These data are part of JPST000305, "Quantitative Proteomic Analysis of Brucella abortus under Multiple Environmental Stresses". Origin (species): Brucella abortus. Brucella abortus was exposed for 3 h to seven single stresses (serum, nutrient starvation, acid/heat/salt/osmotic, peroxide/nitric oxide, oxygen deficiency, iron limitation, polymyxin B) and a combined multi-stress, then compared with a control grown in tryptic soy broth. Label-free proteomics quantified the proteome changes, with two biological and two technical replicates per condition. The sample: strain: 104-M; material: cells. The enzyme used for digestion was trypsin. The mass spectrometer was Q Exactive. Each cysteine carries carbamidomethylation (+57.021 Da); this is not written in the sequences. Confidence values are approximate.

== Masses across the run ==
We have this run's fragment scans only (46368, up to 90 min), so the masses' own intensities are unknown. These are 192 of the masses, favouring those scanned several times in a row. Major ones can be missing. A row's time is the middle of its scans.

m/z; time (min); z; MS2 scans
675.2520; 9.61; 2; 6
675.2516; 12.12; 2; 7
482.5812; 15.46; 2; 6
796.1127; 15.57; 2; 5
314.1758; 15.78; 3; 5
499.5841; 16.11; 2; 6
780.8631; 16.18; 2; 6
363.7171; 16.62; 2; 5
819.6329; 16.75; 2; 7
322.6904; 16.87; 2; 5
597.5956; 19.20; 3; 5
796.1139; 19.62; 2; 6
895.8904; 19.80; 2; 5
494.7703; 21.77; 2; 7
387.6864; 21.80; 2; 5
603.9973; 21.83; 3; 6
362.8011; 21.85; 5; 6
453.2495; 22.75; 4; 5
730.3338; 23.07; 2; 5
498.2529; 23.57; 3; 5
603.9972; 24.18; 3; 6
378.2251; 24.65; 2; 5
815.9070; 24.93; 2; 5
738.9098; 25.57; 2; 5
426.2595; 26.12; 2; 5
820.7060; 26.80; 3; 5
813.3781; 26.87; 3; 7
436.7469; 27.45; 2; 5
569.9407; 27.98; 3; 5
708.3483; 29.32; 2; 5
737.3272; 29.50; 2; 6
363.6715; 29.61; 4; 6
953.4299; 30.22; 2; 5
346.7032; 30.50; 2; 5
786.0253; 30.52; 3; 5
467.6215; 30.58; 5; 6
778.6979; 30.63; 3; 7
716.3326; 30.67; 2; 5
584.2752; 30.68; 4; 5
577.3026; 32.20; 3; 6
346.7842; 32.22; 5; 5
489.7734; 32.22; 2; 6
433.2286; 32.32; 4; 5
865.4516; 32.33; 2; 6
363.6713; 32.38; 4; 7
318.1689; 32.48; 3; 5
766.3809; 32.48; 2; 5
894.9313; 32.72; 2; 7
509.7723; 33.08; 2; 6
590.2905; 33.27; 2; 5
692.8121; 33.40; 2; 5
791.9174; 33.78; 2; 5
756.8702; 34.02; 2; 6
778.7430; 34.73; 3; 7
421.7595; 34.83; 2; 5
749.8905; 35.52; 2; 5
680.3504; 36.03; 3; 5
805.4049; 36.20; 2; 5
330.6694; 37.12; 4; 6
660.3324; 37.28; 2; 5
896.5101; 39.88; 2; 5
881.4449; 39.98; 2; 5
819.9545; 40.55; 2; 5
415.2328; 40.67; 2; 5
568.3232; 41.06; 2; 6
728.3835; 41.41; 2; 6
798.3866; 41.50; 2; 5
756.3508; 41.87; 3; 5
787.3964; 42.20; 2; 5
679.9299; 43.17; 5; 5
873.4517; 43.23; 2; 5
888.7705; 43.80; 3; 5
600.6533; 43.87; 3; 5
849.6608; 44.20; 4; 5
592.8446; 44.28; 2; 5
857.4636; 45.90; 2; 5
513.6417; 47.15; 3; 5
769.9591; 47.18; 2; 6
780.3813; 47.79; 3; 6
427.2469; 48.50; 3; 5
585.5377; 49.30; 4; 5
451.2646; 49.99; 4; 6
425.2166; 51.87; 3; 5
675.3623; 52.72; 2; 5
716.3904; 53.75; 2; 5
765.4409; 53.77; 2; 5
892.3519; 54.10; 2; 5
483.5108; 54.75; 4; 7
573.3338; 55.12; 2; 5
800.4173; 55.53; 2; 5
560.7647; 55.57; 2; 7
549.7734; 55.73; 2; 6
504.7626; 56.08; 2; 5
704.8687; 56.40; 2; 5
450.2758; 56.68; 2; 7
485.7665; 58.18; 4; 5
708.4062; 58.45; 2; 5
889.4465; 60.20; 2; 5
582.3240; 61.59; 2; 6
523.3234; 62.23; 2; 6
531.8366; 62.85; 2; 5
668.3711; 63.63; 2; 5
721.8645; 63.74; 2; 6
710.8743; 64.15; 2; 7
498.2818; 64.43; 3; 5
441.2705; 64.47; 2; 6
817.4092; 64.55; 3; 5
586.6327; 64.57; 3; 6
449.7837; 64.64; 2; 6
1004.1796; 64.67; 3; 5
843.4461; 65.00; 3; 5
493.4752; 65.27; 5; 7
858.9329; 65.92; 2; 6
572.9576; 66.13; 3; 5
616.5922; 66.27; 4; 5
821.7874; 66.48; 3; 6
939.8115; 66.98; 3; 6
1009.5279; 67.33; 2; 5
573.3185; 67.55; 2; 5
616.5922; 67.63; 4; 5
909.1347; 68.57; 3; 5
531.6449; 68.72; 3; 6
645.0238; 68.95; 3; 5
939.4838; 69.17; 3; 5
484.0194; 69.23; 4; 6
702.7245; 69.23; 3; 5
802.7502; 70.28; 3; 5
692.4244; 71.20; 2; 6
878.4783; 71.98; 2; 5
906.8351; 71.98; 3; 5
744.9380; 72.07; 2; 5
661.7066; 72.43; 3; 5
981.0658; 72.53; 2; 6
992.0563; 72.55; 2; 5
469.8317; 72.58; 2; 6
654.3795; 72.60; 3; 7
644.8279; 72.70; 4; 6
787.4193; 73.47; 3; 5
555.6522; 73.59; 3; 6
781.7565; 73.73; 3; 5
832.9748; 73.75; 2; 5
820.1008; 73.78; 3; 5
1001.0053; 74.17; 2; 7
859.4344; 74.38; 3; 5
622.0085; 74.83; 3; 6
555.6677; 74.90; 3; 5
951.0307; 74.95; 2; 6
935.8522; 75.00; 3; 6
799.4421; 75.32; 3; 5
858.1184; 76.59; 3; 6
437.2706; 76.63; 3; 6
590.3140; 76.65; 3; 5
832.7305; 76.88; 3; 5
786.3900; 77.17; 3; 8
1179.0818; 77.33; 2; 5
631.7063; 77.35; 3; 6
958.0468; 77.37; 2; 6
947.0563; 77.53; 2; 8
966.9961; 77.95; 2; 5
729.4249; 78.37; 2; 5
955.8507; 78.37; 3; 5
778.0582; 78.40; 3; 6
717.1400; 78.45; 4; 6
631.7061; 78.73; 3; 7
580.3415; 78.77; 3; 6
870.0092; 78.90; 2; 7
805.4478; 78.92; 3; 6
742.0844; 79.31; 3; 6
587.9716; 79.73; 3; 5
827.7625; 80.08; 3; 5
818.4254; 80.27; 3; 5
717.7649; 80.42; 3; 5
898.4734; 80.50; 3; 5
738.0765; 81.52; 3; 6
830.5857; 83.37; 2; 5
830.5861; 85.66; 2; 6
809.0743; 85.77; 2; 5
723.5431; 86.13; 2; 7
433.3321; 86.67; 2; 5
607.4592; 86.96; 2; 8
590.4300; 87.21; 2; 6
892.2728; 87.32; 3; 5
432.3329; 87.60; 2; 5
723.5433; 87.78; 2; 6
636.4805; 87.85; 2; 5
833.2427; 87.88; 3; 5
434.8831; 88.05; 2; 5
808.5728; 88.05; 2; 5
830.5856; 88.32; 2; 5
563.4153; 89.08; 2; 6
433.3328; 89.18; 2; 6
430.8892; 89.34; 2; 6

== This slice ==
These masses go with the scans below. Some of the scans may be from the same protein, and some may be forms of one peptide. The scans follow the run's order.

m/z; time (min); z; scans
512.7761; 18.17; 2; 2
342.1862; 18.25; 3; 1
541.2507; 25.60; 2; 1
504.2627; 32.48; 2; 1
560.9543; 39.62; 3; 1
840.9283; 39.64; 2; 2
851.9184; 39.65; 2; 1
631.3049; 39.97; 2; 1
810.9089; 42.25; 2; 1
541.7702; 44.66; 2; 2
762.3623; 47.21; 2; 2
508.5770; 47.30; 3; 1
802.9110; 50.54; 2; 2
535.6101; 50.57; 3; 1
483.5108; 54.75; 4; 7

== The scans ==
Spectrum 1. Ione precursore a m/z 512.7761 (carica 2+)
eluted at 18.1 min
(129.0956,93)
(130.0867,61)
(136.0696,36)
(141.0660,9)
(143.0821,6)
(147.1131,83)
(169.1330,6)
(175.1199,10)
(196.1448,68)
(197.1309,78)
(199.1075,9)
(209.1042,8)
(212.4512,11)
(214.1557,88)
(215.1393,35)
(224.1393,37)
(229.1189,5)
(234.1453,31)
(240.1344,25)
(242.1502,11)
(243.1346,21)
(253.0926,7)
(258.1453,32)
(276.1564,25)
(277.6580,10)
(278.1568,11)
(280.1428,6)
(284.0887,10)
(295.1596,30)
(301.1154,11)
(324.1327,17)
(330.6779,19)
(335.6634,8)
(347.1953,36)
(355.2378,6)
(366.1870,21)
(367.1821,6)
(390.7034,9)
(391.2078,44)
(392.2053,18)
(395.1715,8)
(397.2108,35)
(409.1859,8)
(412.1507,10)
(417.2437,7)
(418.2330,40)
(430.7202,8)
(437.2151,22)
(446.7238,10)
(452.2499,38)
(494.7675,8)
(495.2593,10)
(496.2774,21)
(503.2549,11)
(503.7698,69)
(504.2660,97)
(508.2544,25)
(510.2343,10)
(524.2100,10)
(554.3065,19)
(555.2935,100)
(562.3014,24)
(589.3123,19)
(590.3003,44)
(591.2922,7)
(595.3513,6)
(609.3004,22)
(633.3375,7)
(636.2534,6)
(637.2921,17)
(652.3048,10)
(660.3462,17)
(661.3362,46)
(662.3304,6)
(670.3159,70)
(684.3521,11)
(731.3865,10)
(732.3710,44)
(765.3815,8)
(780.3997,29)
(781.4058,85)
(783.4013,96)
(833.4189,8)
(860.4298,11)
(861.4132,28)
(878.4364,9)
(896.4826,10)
Leading candidate: QLLDHAAEK, probability 0.99
Annotated peaks:
147.1131 → y1
276.1564 → y2
347.1953 → y3
418.2330 → y4
555.2935 → y5
670.3159 → y6
335.6634 → y6(2+)
783.4013 → y7
392.2053 → y7(2+)
896.4826 → y8
242.1502 → b2
355.2378 → b3
878.4364 → b8
130.0867 → y1-17
258.1453 → y2-18
652.3048 → y6-18
765.3815 → y7-18
224.1393 → b2-18
452.2499 → b4-18
589.3123 → b5-18
590.3003 → b5-17
295.1596 → b5-18(2+)
660.3462 → b6-18
661.3362 → b6-17
330.6779 → b6-18(2+)
731.3865 → b7-18
732.3710 → b7-17
860.4298 → b8-18
861.4132 → b8-17
430.7202 → b8-18(2+)
214.1557 → a2
503.7698 → prec-18(2+)
504.2660 → prec-17(2+)
143.0821 → internal AA
209.1042 → internal HA
229.1189 → internal LD
253.0926 → internal DH
280.1428 → internal HAA
324.1327 → internal DHA
395.1715 → internal DHAA
409.1859 → internal HAAE
437.2151 → internal LDHA
Probably mixed in: QGDQVVYSK (2+, m/z 512.26): y2 234.1453, b3 301.1154, y3 397.2108, y4 496.2774, y5 595.3513

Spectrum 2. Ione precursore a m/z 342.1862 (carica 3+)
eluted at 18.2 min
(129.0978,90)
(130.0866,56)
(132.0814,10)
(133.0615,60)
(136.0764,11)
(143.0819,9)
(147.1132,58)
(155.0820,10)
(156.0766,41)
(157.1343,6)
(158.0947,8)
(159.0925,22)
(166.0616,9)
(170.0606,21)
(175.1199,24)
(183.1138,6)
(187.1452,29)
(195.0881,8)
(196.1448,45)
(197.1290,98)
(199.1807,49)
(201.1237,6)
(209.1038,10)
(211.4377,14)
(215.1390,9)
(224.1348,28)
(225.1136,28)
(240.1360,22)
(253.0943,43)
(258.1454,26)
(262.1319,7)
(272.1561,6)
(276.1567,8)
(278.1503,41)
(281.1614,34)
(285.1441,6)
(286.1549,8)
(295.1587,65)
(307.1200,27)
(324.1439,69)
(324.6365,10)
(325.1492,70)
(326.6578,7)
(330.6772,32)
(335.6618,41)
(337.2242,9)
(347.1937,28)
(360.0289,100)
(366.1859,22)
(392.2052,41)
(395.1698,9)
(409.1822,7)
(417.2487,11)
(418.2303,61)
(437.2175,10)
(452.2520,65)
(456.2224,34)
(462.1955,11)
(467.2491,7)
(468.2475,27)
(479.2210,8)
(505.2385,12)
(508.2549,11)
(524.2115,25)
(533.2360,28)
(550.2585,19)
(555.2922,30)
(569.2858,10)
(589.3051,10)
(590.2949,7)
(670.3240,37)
The same neutral mass as scan 1, in a different charge state and at about the same time. Shared peaks include that scan's y1, y2, y3, y4, y5, y6, y6(2+) and y7(2+).
Leading candidate: QLLDHAAEK, probability 0.99
Annotated peaks:
147.1132 → y1
276.1567 → y2
347.1937 → y3
418.2303 → y4
555.2922 → y5
278.1503 → y5(2+)
670.3240 → y6
335.6618 → y6(2+)
392.2052 → y7(2+)
130.0866 → y1-17
258.1454 → y2-18
326.6578 → y6-18(2+)
337.2242 → b3-18
452.2520 → b4-18
589.3051 → b5-18
590.2949 → b5-17
295.1587 → b5-18(2+)
330.6772 → b6-18(2+)
395.1698 → internal DHAA
409.1822 → internal HAAE
437.2175 → internal LDHA

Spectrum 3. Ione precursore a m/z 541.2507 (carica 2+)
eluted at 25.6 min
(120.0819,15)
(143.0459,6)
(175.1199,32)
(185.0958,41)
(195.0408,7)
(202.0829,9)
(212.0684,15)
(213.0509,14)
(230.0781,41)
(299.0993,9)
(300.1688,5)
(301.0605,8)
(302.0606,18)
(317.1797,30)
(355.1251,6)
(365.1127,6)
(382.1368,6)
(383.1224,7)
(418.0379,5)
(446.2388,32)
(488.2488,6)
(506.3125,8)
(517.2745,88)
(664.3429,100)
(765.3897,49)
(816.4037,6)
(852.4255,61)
Leading candidate: DNSTFAEAAR, probability 0.99
Annotated peaks:
175.1199 → y1
446.2388 → y4
517.2745 → y5
664.3429 → y6
765.3897 → y7
852.4255 → y8
230.0781 → b2
300.1688 → y3-17
212.0684 → b2-18
213.0509 → b2-17
299.0993 → b3-18
202.0829 → a2
120.0819 → imm(F)

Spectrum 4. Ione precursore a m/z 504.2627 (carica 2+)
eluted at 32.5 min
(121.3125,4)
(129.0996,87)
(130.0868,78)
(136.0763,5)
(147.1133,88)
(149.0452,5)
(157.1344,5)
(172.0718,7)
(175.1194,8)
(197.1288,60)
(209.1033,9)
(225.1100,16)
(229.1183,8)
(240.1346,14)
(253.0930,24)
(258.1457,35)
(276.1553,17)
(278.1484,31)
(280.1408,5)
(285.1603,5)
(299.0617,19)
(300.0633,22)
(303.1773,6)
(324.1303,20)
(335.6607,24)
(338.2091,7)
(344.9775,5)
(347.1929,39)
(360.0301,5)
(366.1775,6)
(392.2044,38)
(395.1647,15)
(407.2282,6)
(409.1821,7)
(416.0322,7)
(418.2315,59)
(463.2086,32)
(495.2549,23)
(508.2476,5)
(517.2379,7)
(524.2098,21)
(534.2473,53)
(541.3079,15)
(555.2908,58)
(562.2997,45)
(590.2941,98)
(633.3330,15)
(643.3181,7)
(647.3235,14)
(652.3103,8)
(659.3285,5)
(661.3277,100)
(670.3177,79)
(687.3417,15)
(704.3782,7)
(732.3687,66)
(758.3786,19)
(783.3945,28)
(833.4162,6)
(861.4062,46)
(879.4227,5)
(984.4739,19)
Against scan 2, the neutral mass is about 17.03 Da lighter. The peaks in common include scan 2's y2, y3, y4, y5, y5(2+), y6, y6(2+) and y7(2+).
Leading candidate: [-17.0265]-QLLDHAAEK, probability 0.99
Annotated peaks:
147.1133 → y1
276.1553 → y2
347.1929 → y3
418.2315 → y4
555.2908 → y5
278.1484 → y5(2+)
670.3177 → y6
335.6607 → y6(2+)
783.3945 → y7
392.2044 → y7(2+)
338.2091 → b3
590.2941 → b5
661.3277 → b6
732.3687 → b7
861.4062 → b8
130.0868 → y1-17
258.1457 → y2-18
652.3103 → y6-18
643.3181 → b6-18
197.1288 → a2
562.2997 → a5
633.3330 → a6
704.3782 → a7
833.4162 → a8
495.2549 → prec-18(2+)
209.1033 → internal HA
229.1183 → internal LD
253.0930 → internal DH
280.1408 → internal HAA
324.1303 → internal DHA
366.1775 → internal LDH
395.1647 → internal DHAA
409.1821 → internal HAAE

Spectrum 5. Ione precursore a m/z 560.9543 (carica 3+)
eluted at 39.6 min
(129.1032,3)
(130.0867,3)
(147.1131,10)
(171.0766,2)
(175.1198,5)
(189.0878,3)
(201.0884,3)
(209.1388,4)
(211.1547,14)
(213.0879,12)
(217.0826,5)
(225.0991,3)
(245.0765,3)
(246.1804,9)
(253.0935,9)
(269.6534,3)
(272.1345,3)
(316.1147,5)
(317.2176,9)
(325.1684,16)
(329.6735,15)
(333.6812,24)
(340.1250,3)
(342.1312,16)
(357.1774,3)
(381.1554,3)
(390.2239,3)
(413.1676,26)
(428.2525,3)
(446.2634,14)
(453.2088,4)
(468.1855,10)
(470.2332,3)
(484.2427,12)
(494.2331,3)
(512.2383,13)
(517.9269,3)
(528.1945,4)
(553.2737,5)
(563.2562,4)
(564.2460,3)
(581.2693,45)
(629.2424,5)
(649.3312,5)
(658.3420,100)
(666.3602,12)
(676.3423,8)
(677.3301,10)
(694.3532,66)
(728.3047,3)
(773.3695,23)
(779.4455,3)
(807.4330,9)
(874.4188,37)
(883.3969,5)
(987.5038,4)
Leading candidate: LSHDQLLTDPDEAVK, probability 0.99
Annotated peaks:
147.1131 → y1
246.1804 → y2
317.2176 → y3
446.2634 → y4
658.3420 → y6
329.6735 → y6(2+)
773.3695 → y7
874.4188 → y8
987.5038 → y9
453.2088 → b4
581.2693 → b5
694.3532 → b6
807.4330 → b7
129.1032 → y1-18
130.0867 → y1-17
428.2525 → y4-18
563.2562 → b5-18
564.2460 → b5-17
676.3423 → b6-18
677.3301 → b6-17
553.2737 → a5
666.3602 → a6
779.4455 → a7
189.0878 → internal TD-28
201.0884 → internal EA
213.0879 → internal DP
217.0826 → internal TD
225.0991 → internal SH
245.0765 → internal DE
253.0935 → internal HD
316.1147 → internal DEA
340.1250 → internal SHD
342.1312 → internal PDE
357.1774 → internal DQL
381.1554 → internal HDQ
413.1676 → internal PDEA
468.1855 → internal SHDQ
494.2331 → internal HDQL
512.2383 → internal PDEAV

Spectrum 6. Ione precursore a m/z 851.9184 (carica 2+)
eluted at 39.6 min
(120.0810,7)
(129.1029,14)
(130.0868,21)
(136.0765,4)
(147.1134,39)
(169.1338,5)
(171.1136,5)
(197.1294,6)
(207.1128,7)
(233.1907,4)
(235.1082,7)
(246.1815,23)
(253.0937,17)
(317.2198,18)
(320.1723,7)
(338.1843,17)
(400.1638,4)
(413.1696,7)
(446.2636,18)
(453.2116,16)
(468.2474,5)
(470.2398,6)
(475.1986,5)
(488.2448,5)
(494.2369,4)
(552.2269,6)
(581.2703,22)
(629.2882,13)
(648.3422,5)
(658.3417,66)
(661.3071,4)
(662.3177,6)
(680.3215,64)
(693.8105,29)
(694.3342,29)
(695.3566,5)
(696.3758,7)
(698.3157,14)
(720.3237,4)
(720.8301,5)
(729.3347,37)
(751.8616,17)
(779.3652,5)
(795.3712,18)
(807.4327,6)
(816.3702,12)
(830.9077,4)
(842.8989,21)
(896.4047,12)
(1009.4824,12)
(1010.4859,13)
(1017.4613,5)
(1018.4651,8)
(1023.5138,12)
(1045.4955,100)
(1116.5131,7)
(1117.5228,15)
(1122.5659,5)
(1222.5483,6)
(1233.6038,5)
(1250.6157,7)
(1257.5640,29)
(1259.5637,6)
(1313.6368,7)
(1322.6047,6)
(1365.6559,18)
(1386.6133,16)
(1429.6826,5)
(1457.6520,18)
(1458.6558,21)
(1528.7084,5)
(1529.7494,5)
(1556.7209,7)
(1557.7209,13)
Compared with scan 5, this peptide measures about 21.98 Da heavier. Recurring here: scan 5's b4, b5, b7, y1, y2, y3, y4 and y6. Moved by the same mass: that scan's y8 to 896.4047, y9 to 1009.4824.
Leading candidate: LSHDQLLTDPDEAVK, carrying a sodium ion in place of a proton (+21.982 Da) at an undetermined site, probability 0.90
Annotated peaks:
147.1134 → y1
246.1815 → y2
317.2198 → y3
446.2636 → y4
658.3417 → y6
896.4047 → y8
1009.4824 → y9
1122.5659 → y10
1250.6157 → y11
1365.6559 → y12
751.8616 → y13(2+)
795.3712 → y14(2+)
338.1843 → b3
453.2116 → b4
581.2703 → b5
807.4327 → b7
1045.4955 → b9
1257.5640 → b11
629.2882 → b11(2+)
1386.6133 → b12
693.8105 → b12(2+)
1457.6520 → b13
729.3347 → b13(2+)
1556.7209 → b14
129.1029 → y1-18
130.0868 → y1-17
1233.6038 → y11-17
320.1723 → b3-18
720.3237 → b13-18(2+)
720.8301 → b13-17(2+)
842.8989 → prec-18(2+)
171.1136 → internal AV
253.0937 → internal HD
413.1696 → internal PDEA
494.2369 → internal HDQL
1010.4859 → y9 M+1
1458.6558 → b13 M+1
1557.7209 → b14 M+1

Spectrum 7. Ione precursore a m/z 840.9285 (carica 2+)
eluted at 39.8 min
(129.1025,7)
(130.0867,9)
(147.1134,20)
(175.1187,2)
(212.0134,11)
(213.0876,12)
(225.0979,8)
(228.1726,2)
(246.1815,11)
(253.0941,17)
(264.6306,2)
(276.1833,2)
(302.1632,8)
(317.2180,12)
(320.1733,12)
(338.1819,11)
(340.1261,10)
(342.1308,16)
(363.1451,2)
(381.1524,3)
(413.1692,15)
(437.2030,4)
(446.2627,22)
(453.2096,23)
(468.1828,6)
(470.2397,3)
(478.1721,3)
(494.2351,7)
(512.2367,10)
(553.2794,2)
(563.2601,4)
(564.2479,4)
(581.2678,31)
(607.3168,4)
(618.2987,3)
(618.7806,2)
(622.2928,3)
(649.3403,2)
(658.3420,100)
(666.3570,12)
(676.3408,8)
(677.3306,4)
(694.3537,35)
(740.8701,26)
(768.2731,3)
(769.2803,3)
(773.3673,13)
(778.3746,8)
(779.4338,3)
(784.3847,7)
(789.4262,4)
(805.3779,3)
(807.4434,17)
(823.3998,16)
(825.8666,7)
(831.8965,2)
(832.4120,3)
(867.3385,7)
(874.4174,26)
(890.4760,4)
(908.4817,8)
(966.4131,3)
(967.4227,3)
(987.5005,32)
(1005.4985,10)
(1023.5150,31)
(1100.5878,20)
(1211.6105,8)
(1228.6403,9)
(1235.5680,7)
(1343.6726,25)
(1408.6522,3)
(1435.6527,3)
The same neutral mass as scan 5, at another charge and at about the same time. The peaks in common include scan 5's y1, y2, y3, y4, y6, y7, y8 and y9.
Leading candidate: LSHDQLLTDPDEAVK, probability 0.99
Annotated peaks:
147.1134 → y1
246.1815 → y2
317.2180 → y3
446.2627 → y4
658.3420 → y6
773.3673 → y7
874.4174 → y8
987.5005 → y9
1100.5878 → y10
1228.6403 → y11
1343.6726 → y12
740.8701 → y13(2+)
784.3847 → y14(2+)
338.1819 → b3
453.2096 → b4
581.2678 → b5
694.3537 → b6
807.4434 → b7
908.4817 → b8
1023.5150 → b9
618.2987 → b11(2+)
1435.6527 → b13
129.1025 → y1-18
130.0867 → y1-17
228.1726 → y2-18
1211.6105 → y11-17
320.1733 → b3-18
563.2601 → b5-18
564.2479 → b5-17
676.3408 → b6-18
677.3306 → b6-17
789.4262 → b7-18
890.4760 → b8-18
1005.4985 → b9-18
666.3570 → a6
832.4120 → prec-17(2+)
213.0876 → internal DP
225.0979 → internal SH
253.0941 → internal HD
340.1261 → internal SHD
342.1308 → internal PDE
381.1524 → internal HDQ
413.1692 → internal PDEA
468.1828 → internal SHDQ
494.2351 → internal HDQL
512.2367 → internal PDEAV

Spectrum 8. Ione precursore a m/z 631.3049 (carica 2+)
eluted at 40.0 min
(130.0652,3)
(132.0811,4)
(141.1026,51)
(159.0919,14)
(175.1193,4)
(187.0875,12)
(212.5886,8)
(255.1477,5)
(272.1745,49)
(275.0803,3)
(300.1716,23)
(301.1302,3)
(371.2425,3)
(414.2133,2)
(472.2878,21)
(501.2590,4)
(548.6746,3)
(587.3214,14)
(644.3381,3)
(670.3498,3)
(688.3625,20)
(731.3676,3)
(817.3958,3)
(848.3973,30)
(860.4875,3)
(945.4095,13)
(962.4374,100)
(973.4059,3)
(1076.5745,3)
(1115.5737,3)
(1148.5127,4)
Leading candidate: LWNCTDTVPR, probability 0.99
Annotated peaks:
175.1193 → y1
272.1745 → y2
371.2425 → y3
472.2878 → y4
587.3214 → y5
688.3625 → y6
848.3973 → y7
962.4374 → y8
1148.5127 → y9
300.1716 → b2
414.2133 → b3
255.1477 → y2-17
670.3498 → y6-18
945.4095 → y8-17
973.4059 → b8-17
275.0803 → internal NC
301.1302 → internal WN
159.0919 → imm(W)

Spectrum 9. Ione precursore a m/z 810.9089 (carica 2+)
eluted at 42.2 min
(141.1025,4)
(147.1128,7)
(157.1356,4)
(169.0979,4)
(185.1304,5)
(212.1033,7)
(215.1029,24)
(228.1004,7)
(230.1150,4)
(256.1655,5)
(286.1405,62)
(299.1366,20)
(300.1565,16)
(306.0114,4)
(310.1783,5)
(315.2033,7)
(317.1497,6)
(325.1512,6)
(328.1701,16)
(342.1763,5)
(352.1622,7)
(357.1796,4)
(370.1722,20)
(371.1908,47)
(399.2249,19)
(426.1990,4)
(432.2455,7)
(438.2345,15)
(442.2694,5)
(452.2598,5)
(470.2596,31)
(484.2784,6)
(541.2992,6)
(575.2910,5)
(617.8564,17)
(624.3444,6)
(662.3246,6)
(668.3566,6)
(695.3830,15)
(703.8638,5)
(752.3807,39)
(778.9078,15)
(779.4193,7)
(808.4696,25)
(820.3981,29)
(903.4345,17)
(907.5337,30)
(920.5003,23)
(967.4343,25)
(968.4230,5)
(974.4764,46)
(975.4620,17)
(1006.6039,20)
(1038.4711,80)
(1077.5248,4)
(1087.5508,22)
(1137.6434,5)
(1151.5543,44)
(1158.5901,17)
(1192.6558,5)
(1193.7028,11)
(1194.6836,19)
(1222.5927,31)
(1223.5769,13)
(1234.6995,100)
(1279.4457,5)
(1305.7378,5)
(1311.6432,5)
Leading candidate: VDALAIAM[+15.9949]GTSHGAYK, probability 0.99
Annotated peaks:
147.1128 → y1
310.1783 → y2
438.2345 → y4
575.2910 → y5
662.3246 → y6
820.3981 → y8
967.4343 → y9
1038.4711 → y10
1151.5543 → y11
1222.5927 → y12
703.8638 → y14(2+)
215.1029 → b2
286.1405 → b3
399.2249 → b4
470.2596 → b5
1311.6432 → b14
903.4345 → y9-64
974.4764 → y10-64
1087.5508 → y11-64
1158.5901 → y12-64
442.2694 → a5
778.9078 → prec-64(2+)
256.1655 → internal ALA
300.1565 → internal DAL
371.1908 → internal DALA
Probably mixed in: ASGTAPMVVLATAHPAK (2+, m/z 811.44): y3 315.2033, y4 452.2598, y6 624.3444, y7 695.3830, y8 808.4696, y9 907.5337, y10 1006.6039, y11 1137.6434, y12 1234.6995, y13 1305.7378

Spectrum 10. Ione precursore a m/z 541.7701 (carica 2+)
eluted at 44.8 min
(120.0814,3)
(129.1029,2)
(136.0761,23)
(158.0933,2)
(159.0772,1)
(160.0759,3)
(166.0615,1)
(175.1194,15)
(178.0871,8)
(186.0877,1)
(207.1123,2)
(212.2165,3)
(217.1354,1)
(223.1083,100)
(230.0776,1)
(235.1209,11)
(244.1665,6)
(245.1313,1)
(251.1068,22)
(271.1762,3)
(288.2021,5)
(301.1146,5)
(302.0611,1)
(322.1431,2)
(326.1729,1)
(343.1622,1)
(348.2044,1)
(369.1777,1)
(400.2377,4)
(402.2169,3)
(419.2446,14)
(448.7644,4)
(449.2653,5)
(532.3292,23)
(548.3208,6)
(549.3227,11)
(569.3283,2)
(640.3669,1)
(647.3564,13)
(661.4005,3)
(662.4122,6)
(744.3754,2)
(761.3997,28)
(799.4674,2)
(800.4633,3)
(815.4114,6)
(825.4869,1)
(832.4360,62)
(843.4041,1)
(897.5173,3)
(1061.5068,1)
Leading candidate: SYANDIMLR, probability 0.99
Annotated peaks:
175.1194 → y1
288.2021 → y2
419.2446 → y3
532.3292 → y4
647.3564 → y5
761.3997 → y6
832.4360 → y7
251.1068 → b2
322.1431 → b3
158.0933 → y1-17
271.1762 → y2-17
402.2169 → y3-17
744.3754 → y6-17
815.4114 → y7-17
223.1083 → a2
186.0877 → internal AN
217.1354 → internal IM-28
230.0776 → internal ND
245.1313 → internal IM
301.1146 → internal AND
343.1622 → internal NDI
136.0761 → imm(Y)

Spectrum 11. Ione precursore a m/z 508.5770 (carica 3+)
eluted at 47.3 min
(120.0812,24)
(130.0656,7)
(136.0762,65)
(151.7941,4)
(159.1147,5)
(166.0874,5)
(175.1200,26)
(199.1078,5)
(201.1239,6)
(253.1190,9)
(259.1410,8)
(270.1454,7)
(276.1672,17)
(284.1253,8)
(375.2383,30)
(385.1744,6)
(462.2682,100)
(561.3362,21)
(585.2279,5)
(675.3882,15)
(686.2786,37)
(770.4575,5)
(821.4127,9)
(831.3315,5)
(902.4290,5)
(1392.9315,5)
Leading candidate: TPADWDYNVSVTR, probability 0.99
Annotated peaks:
175.1200 → y1
276.1672 → y2
375.2383 → y3
462.2682 → y4
561.3362 → y5
675.3882 → y6
199.1078 → b2
270.1454 → b3
385.1744 → b4
686.2786 → b6
259.1410 → y2-17
821.4127 → y7-17
831.3315 → b7-18
201.1239 → internal VT
284.1253 → internal PAD
585.2279 → internal PADWD
136.0762 → imm(Y)

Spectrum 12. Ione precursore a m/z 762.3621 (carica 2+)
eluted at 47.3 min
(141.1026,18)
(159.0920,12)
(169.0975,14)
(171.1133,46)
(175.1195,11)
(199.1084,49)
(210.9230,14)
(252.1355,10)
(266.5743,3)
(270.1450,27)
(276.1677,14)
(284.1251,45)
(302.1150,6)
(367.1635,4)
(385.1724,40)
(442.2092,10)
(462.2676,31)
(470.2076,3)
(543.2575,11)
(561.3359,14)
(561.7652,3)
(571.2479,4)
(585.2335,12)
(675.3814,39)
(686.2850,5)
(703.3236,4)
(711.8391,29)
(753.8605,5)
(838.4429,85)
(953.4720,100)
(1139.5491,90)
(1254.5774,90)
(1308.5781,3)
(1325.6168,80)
Same neutral mass as scan 11, in a different charge state and at about the same time. The peaks in common include that scan's b3, b4, b6, y1, y2, y4, y5 and y6.
Leading candidate: TPADWDYNVSVTR, probability 0.99
Annotated peaks:
175.1195 → y1
276.1677 → y2
462.2676 → y4
561.3359 → y5
675.3814 → y6
838.4429 → y7
953.4720 → y8
1139.5491 → y9
1254.5774 → y10
1325.6168 → y11
711.8391 → y12(2+)
199.1084 → b2
270.1450 → b3
385.1724 → b4
571.2479 → b5
686.2850 → b6
561.7652 → y9-17(2+)
1308.5781 → y11-17
703.3236 → y12-17(2+)
252.1355 → b3-18
367.1635 → b4-18
171.1133 → a2
543.2575 → a5
141.1026 → internal PA-28
169.0975 → internal PA
284.1251 → internal PAD
302.1150 → internal DW
470.2076 → internal PADW
585.2335 → internal PADWD
159.0920 → imm(W)

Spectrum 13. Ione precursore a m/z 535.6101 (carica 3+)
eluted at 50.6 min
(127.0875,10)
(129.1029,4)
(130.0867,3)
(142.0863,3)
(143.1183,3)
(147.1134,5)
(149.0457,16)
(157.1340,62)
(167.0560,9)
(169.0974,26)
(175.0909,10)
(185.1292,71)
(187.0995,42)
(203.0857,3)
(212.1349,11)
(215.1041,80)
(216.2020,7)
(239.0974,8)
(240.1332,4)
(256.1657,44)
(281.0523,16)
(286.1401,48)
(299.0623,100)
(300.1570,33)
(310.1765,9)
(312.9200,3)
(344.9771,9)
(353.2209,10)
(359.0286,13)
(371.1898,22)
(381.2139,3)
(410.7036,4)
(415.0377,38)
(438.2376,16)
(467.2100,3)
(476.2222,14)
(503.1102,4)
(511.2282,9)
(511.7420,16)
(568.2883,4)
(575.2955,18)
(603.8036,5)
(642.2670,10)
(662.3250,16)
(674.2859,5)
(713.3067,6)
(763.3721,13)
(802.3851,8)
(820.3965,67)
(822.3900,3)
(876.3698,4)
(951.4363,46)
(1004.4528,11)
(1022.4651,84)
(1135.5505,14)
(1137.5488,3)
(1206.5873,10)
Compared with scan 9, the neutral mass is about 15.99 Da lighter. Shared peaks include that scan's b2, b3, y1, y2, y4, y5, y6 and y8. Shifted by that mass: scan 9's y9 to 951.4363, y10 to 1022.4651, y11 to 1135.5505, y12 to 1206.5873.
Leading candidate: VDALAIAMGTSHGAYK, probability 0.99
Annotated peaks:
147.1134 → y1
310.1765 → y2
381.2139 → y3
438.2376 → y4
575.2955 → y5
662.3250 → y6
763.3721 → y7
820.3965 → y8
410.7036 → y8(2+)
951.4363 → y9
476.2222 → y9(2+)
1022.4651 → y10
511.7420 → y10(2+)
1135.5505 → y11
568.2883 → y11(2+)
1206.5873 → y12
603.8036 → y12(2+)
215.1041 → b2
286.1401 → b3
129.1029 → y1-18
130.0867 → y1-17
802.3851 → y8-18
467.2100 → y9-18(2+)
1004.4528 → y10-18
157.1340 → internal AL-28
175.0909 → internal AM-28
185.1292 → internal AL
203.0857 → internal AM
256.1657 → internal ALA
300.1570 → internal DAL

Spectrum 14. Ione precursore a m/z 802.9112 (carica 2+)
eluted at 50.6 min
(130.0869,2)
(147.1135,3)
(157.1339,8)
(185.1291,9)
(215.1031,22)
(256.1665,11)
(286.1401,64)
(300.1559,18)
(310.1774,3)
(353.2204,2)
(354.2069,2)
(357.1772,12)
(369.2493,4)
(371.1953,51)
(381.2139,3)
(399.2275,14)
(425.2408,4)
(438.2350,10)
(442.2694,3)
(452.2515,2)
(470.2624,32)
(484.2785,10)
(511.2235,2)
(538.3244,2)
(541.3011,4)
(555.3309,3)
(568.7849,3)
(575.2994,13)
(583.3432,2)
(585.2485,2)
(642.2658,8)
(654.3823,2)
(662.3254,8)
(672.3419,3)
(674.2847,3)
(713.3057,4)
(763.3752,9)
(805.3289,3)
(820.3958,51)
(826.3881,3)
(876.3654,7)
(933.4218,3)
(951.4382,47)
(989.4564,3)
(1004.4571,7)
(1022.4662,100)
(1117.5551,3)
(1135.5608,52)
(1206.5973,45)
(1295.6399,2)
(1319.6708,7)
Same neutral mass as scan 13, at another charge and at about the same time. The peaks in common include scan 13's y5, y6, y7, y8, y9, y10, y11 and y12.
Leading candidate: VDALAIAMGTSHGAYK, probability 0.99
Annotated peaks:
147.1135 → y1
310.1774 → y2
381.2139 → y3
438.2350 → y4
575.2994 → y5
662.3254 → y6
763.3752 → y7
820.3958 → y8
951.4382 → y9
1022.4662 → y10
1135.5608 → y11
1206.5973 → y12
1319.6708 → y13
215.1031 → b2
286.1401 → b3
399.2275 → b4
470.2624 → b5
583.3432 → b6
654.3823 → b7
1295.6399 → b14
130.0869 → y1-17
933.4218 → y9-18
1004.4571 → y10-18
1117.5551 → y11-18
452.2515 → b5-18
442.2694 → a5
157.1339 → internal AL-28
185.1291 → internal AL
256.1665 → internal ALA
300.1559 → internal DAL
369.2493 → internal ALAI
371.1953 → internal DALA

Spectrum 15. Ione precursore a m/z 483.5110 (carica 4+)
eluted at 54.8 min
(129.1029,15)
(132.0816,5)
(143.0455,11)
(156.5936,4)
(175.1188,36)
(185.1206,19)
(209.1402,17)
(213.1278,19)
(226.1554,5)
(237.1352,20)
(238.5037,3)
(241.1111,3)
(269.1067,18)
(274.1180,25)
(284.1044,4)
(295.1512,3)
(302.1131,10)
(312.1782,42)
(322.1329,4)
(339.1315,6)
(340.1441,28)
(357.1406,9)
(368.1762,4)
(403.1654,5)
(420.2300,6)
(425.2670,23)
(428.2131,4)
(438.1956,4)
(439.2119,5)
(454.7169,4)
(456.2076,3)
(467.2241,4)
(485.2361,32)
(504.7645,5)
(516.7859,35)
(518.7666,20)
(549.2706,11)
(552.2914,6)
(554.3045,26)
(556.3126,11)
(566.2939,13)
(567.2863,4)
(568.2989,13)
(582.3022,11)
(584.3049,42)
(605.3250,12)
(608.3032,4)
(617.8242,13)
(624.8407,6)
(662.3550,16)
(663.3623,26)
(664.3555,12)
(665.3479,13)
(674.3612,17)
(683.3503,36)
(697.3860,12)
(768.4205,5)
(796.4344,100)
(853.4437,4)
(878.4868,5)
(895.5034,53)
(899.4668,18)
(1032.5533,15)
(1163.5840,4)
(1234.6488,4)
Leading candidate: KPDGSVLAMHVIEEIHR, probability 0.99
Annotated peaks:
175.1188 → y1
312.1782 → y2
156.5936 → y2(2+)
425.2670 → y3
554.3045 → y4
683.3503 → y5
796.4344 → y6
895.5034 → y7
1032.5533 → y8
516.7859 → y8(2+)
1163.5840 → y9
582.3022 → y9(2+)
1234.6488 → y10
617.8242 → y10(2+)
674.3612 → y11(2+)
853.4437 → y15(2+)
226.1554 → b2
485.2361 → b5
584.3049 → b6
697.3860 → b7
768.4205 → b8
899.4668 → b9
518.7666 → b10(2+)
568.2989 → b11(2+)
624.8407 → b12(2+)
295.1512 → y2-17
665.3479 → y5-18
878.4868 → y7-17
467.2241 → b5-18
566.2939 → b6-18
567.2863 → b6-17
556.3126 → a6
209.1402 → internal HV-28
237.1352 → internal HV
241.1111 → internal MH-28
269.1067 → internal MH
340.1441 → internal AMH
357.1406 → internal PDGS
368.1762 → internal MHV
439.2119 → internal AMHV
456.2076 → internal PDGSV

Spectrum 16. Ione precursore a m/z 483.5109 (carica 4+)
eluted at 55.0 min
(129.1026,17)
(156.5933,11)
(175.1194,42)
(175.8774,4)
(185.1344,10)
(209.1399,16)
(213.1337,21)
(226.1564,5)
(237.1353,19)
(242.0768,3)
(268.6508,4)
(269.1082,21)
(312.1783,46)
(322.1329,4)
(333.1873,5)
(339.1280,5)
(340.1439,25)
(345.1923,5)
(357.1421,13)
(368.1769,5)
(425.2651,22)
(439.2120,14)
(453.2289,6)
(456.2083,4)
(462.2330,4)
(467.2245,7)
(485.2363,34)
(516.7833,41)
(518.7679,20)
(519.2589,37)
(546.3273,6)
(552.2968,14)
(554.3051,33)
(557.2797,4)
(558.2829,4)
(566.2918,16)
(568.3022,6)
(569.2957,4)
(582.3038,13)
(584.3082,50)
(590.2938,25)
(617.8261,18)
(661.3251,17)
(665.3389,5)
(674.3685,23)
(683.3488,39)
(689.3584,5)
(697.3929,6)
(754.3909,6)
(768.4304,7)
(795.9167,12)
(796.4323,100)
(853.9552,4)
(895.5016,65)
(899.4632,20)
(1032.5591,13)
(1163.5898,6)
The same precursor as scan 15 and at about the same time. Shared peaks include scan 15's y6, y7, y8, y8(2+), y9, y9(2+), y10(2+) and y11(2+).
Leading candidate: KPDGSVLAMHVIEEIHR, probability 0.99
Annotated peaks:
175.1194 → y1
312.1783 → y2
156.5933 → y2(2+)
425.2651 → y3
213.1337 → y3(2+)
554.3051 → y4
683.3488 → y5
796.4323 → y6
895.5016 → y7
1032.5591 → y8
516.7833 → y8(2+)
1163.5898 → y9
582.3038 → y9(2+)
617.8261 → y10(2+)
674.3685 → y11(2+)
795.9167 → y14(2+)
569.2957 → y15(3+)
226.1564 → b2
485.2363 → b5
584.3082 → b6
697.3929 → b7
768.4304 → b8
899.4632 → b9
518.7679 → b10(2+)
568.3022 → b11(2+)
689.3584 → b13(2+)
268.6508 → y4-18(2+)
665.3389 → y5-18
467.2245 → b5-18
566.2918 → b6-18
209.1399 → internal HV-28
237.1353 → internal HV
269.1082 → internal MH
340.1439 → internal AMH
357.1421 → internal PDGS
368.1769 → internal MHV
439.2120 → internal AMHV
453.2289 → internal LAMH
456.2083 → internal PDGSV

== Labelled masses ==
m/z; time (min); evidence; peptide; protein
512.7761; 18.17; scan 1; QLLDHAAEK; fbaA
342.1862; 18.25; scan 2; QLLDHAAEK; fbaA
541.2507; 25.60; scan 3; DNSTFAEAAR; Uncharacterized protein (Q578R5)
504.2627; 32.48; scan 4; [-17.0265]-QLLDHAAEK; fbaA
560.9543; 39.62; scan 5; LSHDQLLTDPDEAVK; fbaA
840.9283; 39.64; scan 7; LSHDQLLTDPDEAVK; fbaA
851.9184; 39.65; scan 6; LSHDQLLTDPDEAVK and a sodium ion in place of a proton (+21.982 Da), position not fixed by the fragments; fbaA
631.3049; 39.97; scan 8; LWNCTDTVPR; Uncharacterized protein (Q578R5)
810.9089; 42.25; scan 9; VDALAIAM[+15.9949]GTSHGAYK; fbaA
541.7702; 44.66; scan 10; SYANDIMLR; fbaA
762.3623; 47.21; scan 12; TPADWDYNVSVTR; fbaA
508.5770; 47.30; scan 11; TPADWDYNVSVTR; fbaA
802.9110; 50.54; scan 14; VDALAIAMGTSHGAYK; fbaA
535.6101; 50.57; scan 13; VDALAIAMGTSHGAYK; fbaA
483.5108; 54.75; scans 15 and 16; KPDGSVLAMHVIEEIHR; fbaA

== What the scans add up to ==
- Scans 1, 2, 4, 5, 6, 7, 9, 10, 11, 12, 13, 14, 15 and 16: 6 peptides of Fructose-1,6-bisphosphate aldolase (fbaA, Q578Z2). These scans cover residues 8-16, 55-63, 114-126, 166-180, 187-202 and 206-222 of its 354 residues.
- Scans 3 and 8: 2 peptides of Uncharacterized protein (BruAb2_0445, Q578R5). These scans cover residues 56-65 and 87-96 of its 114 residues.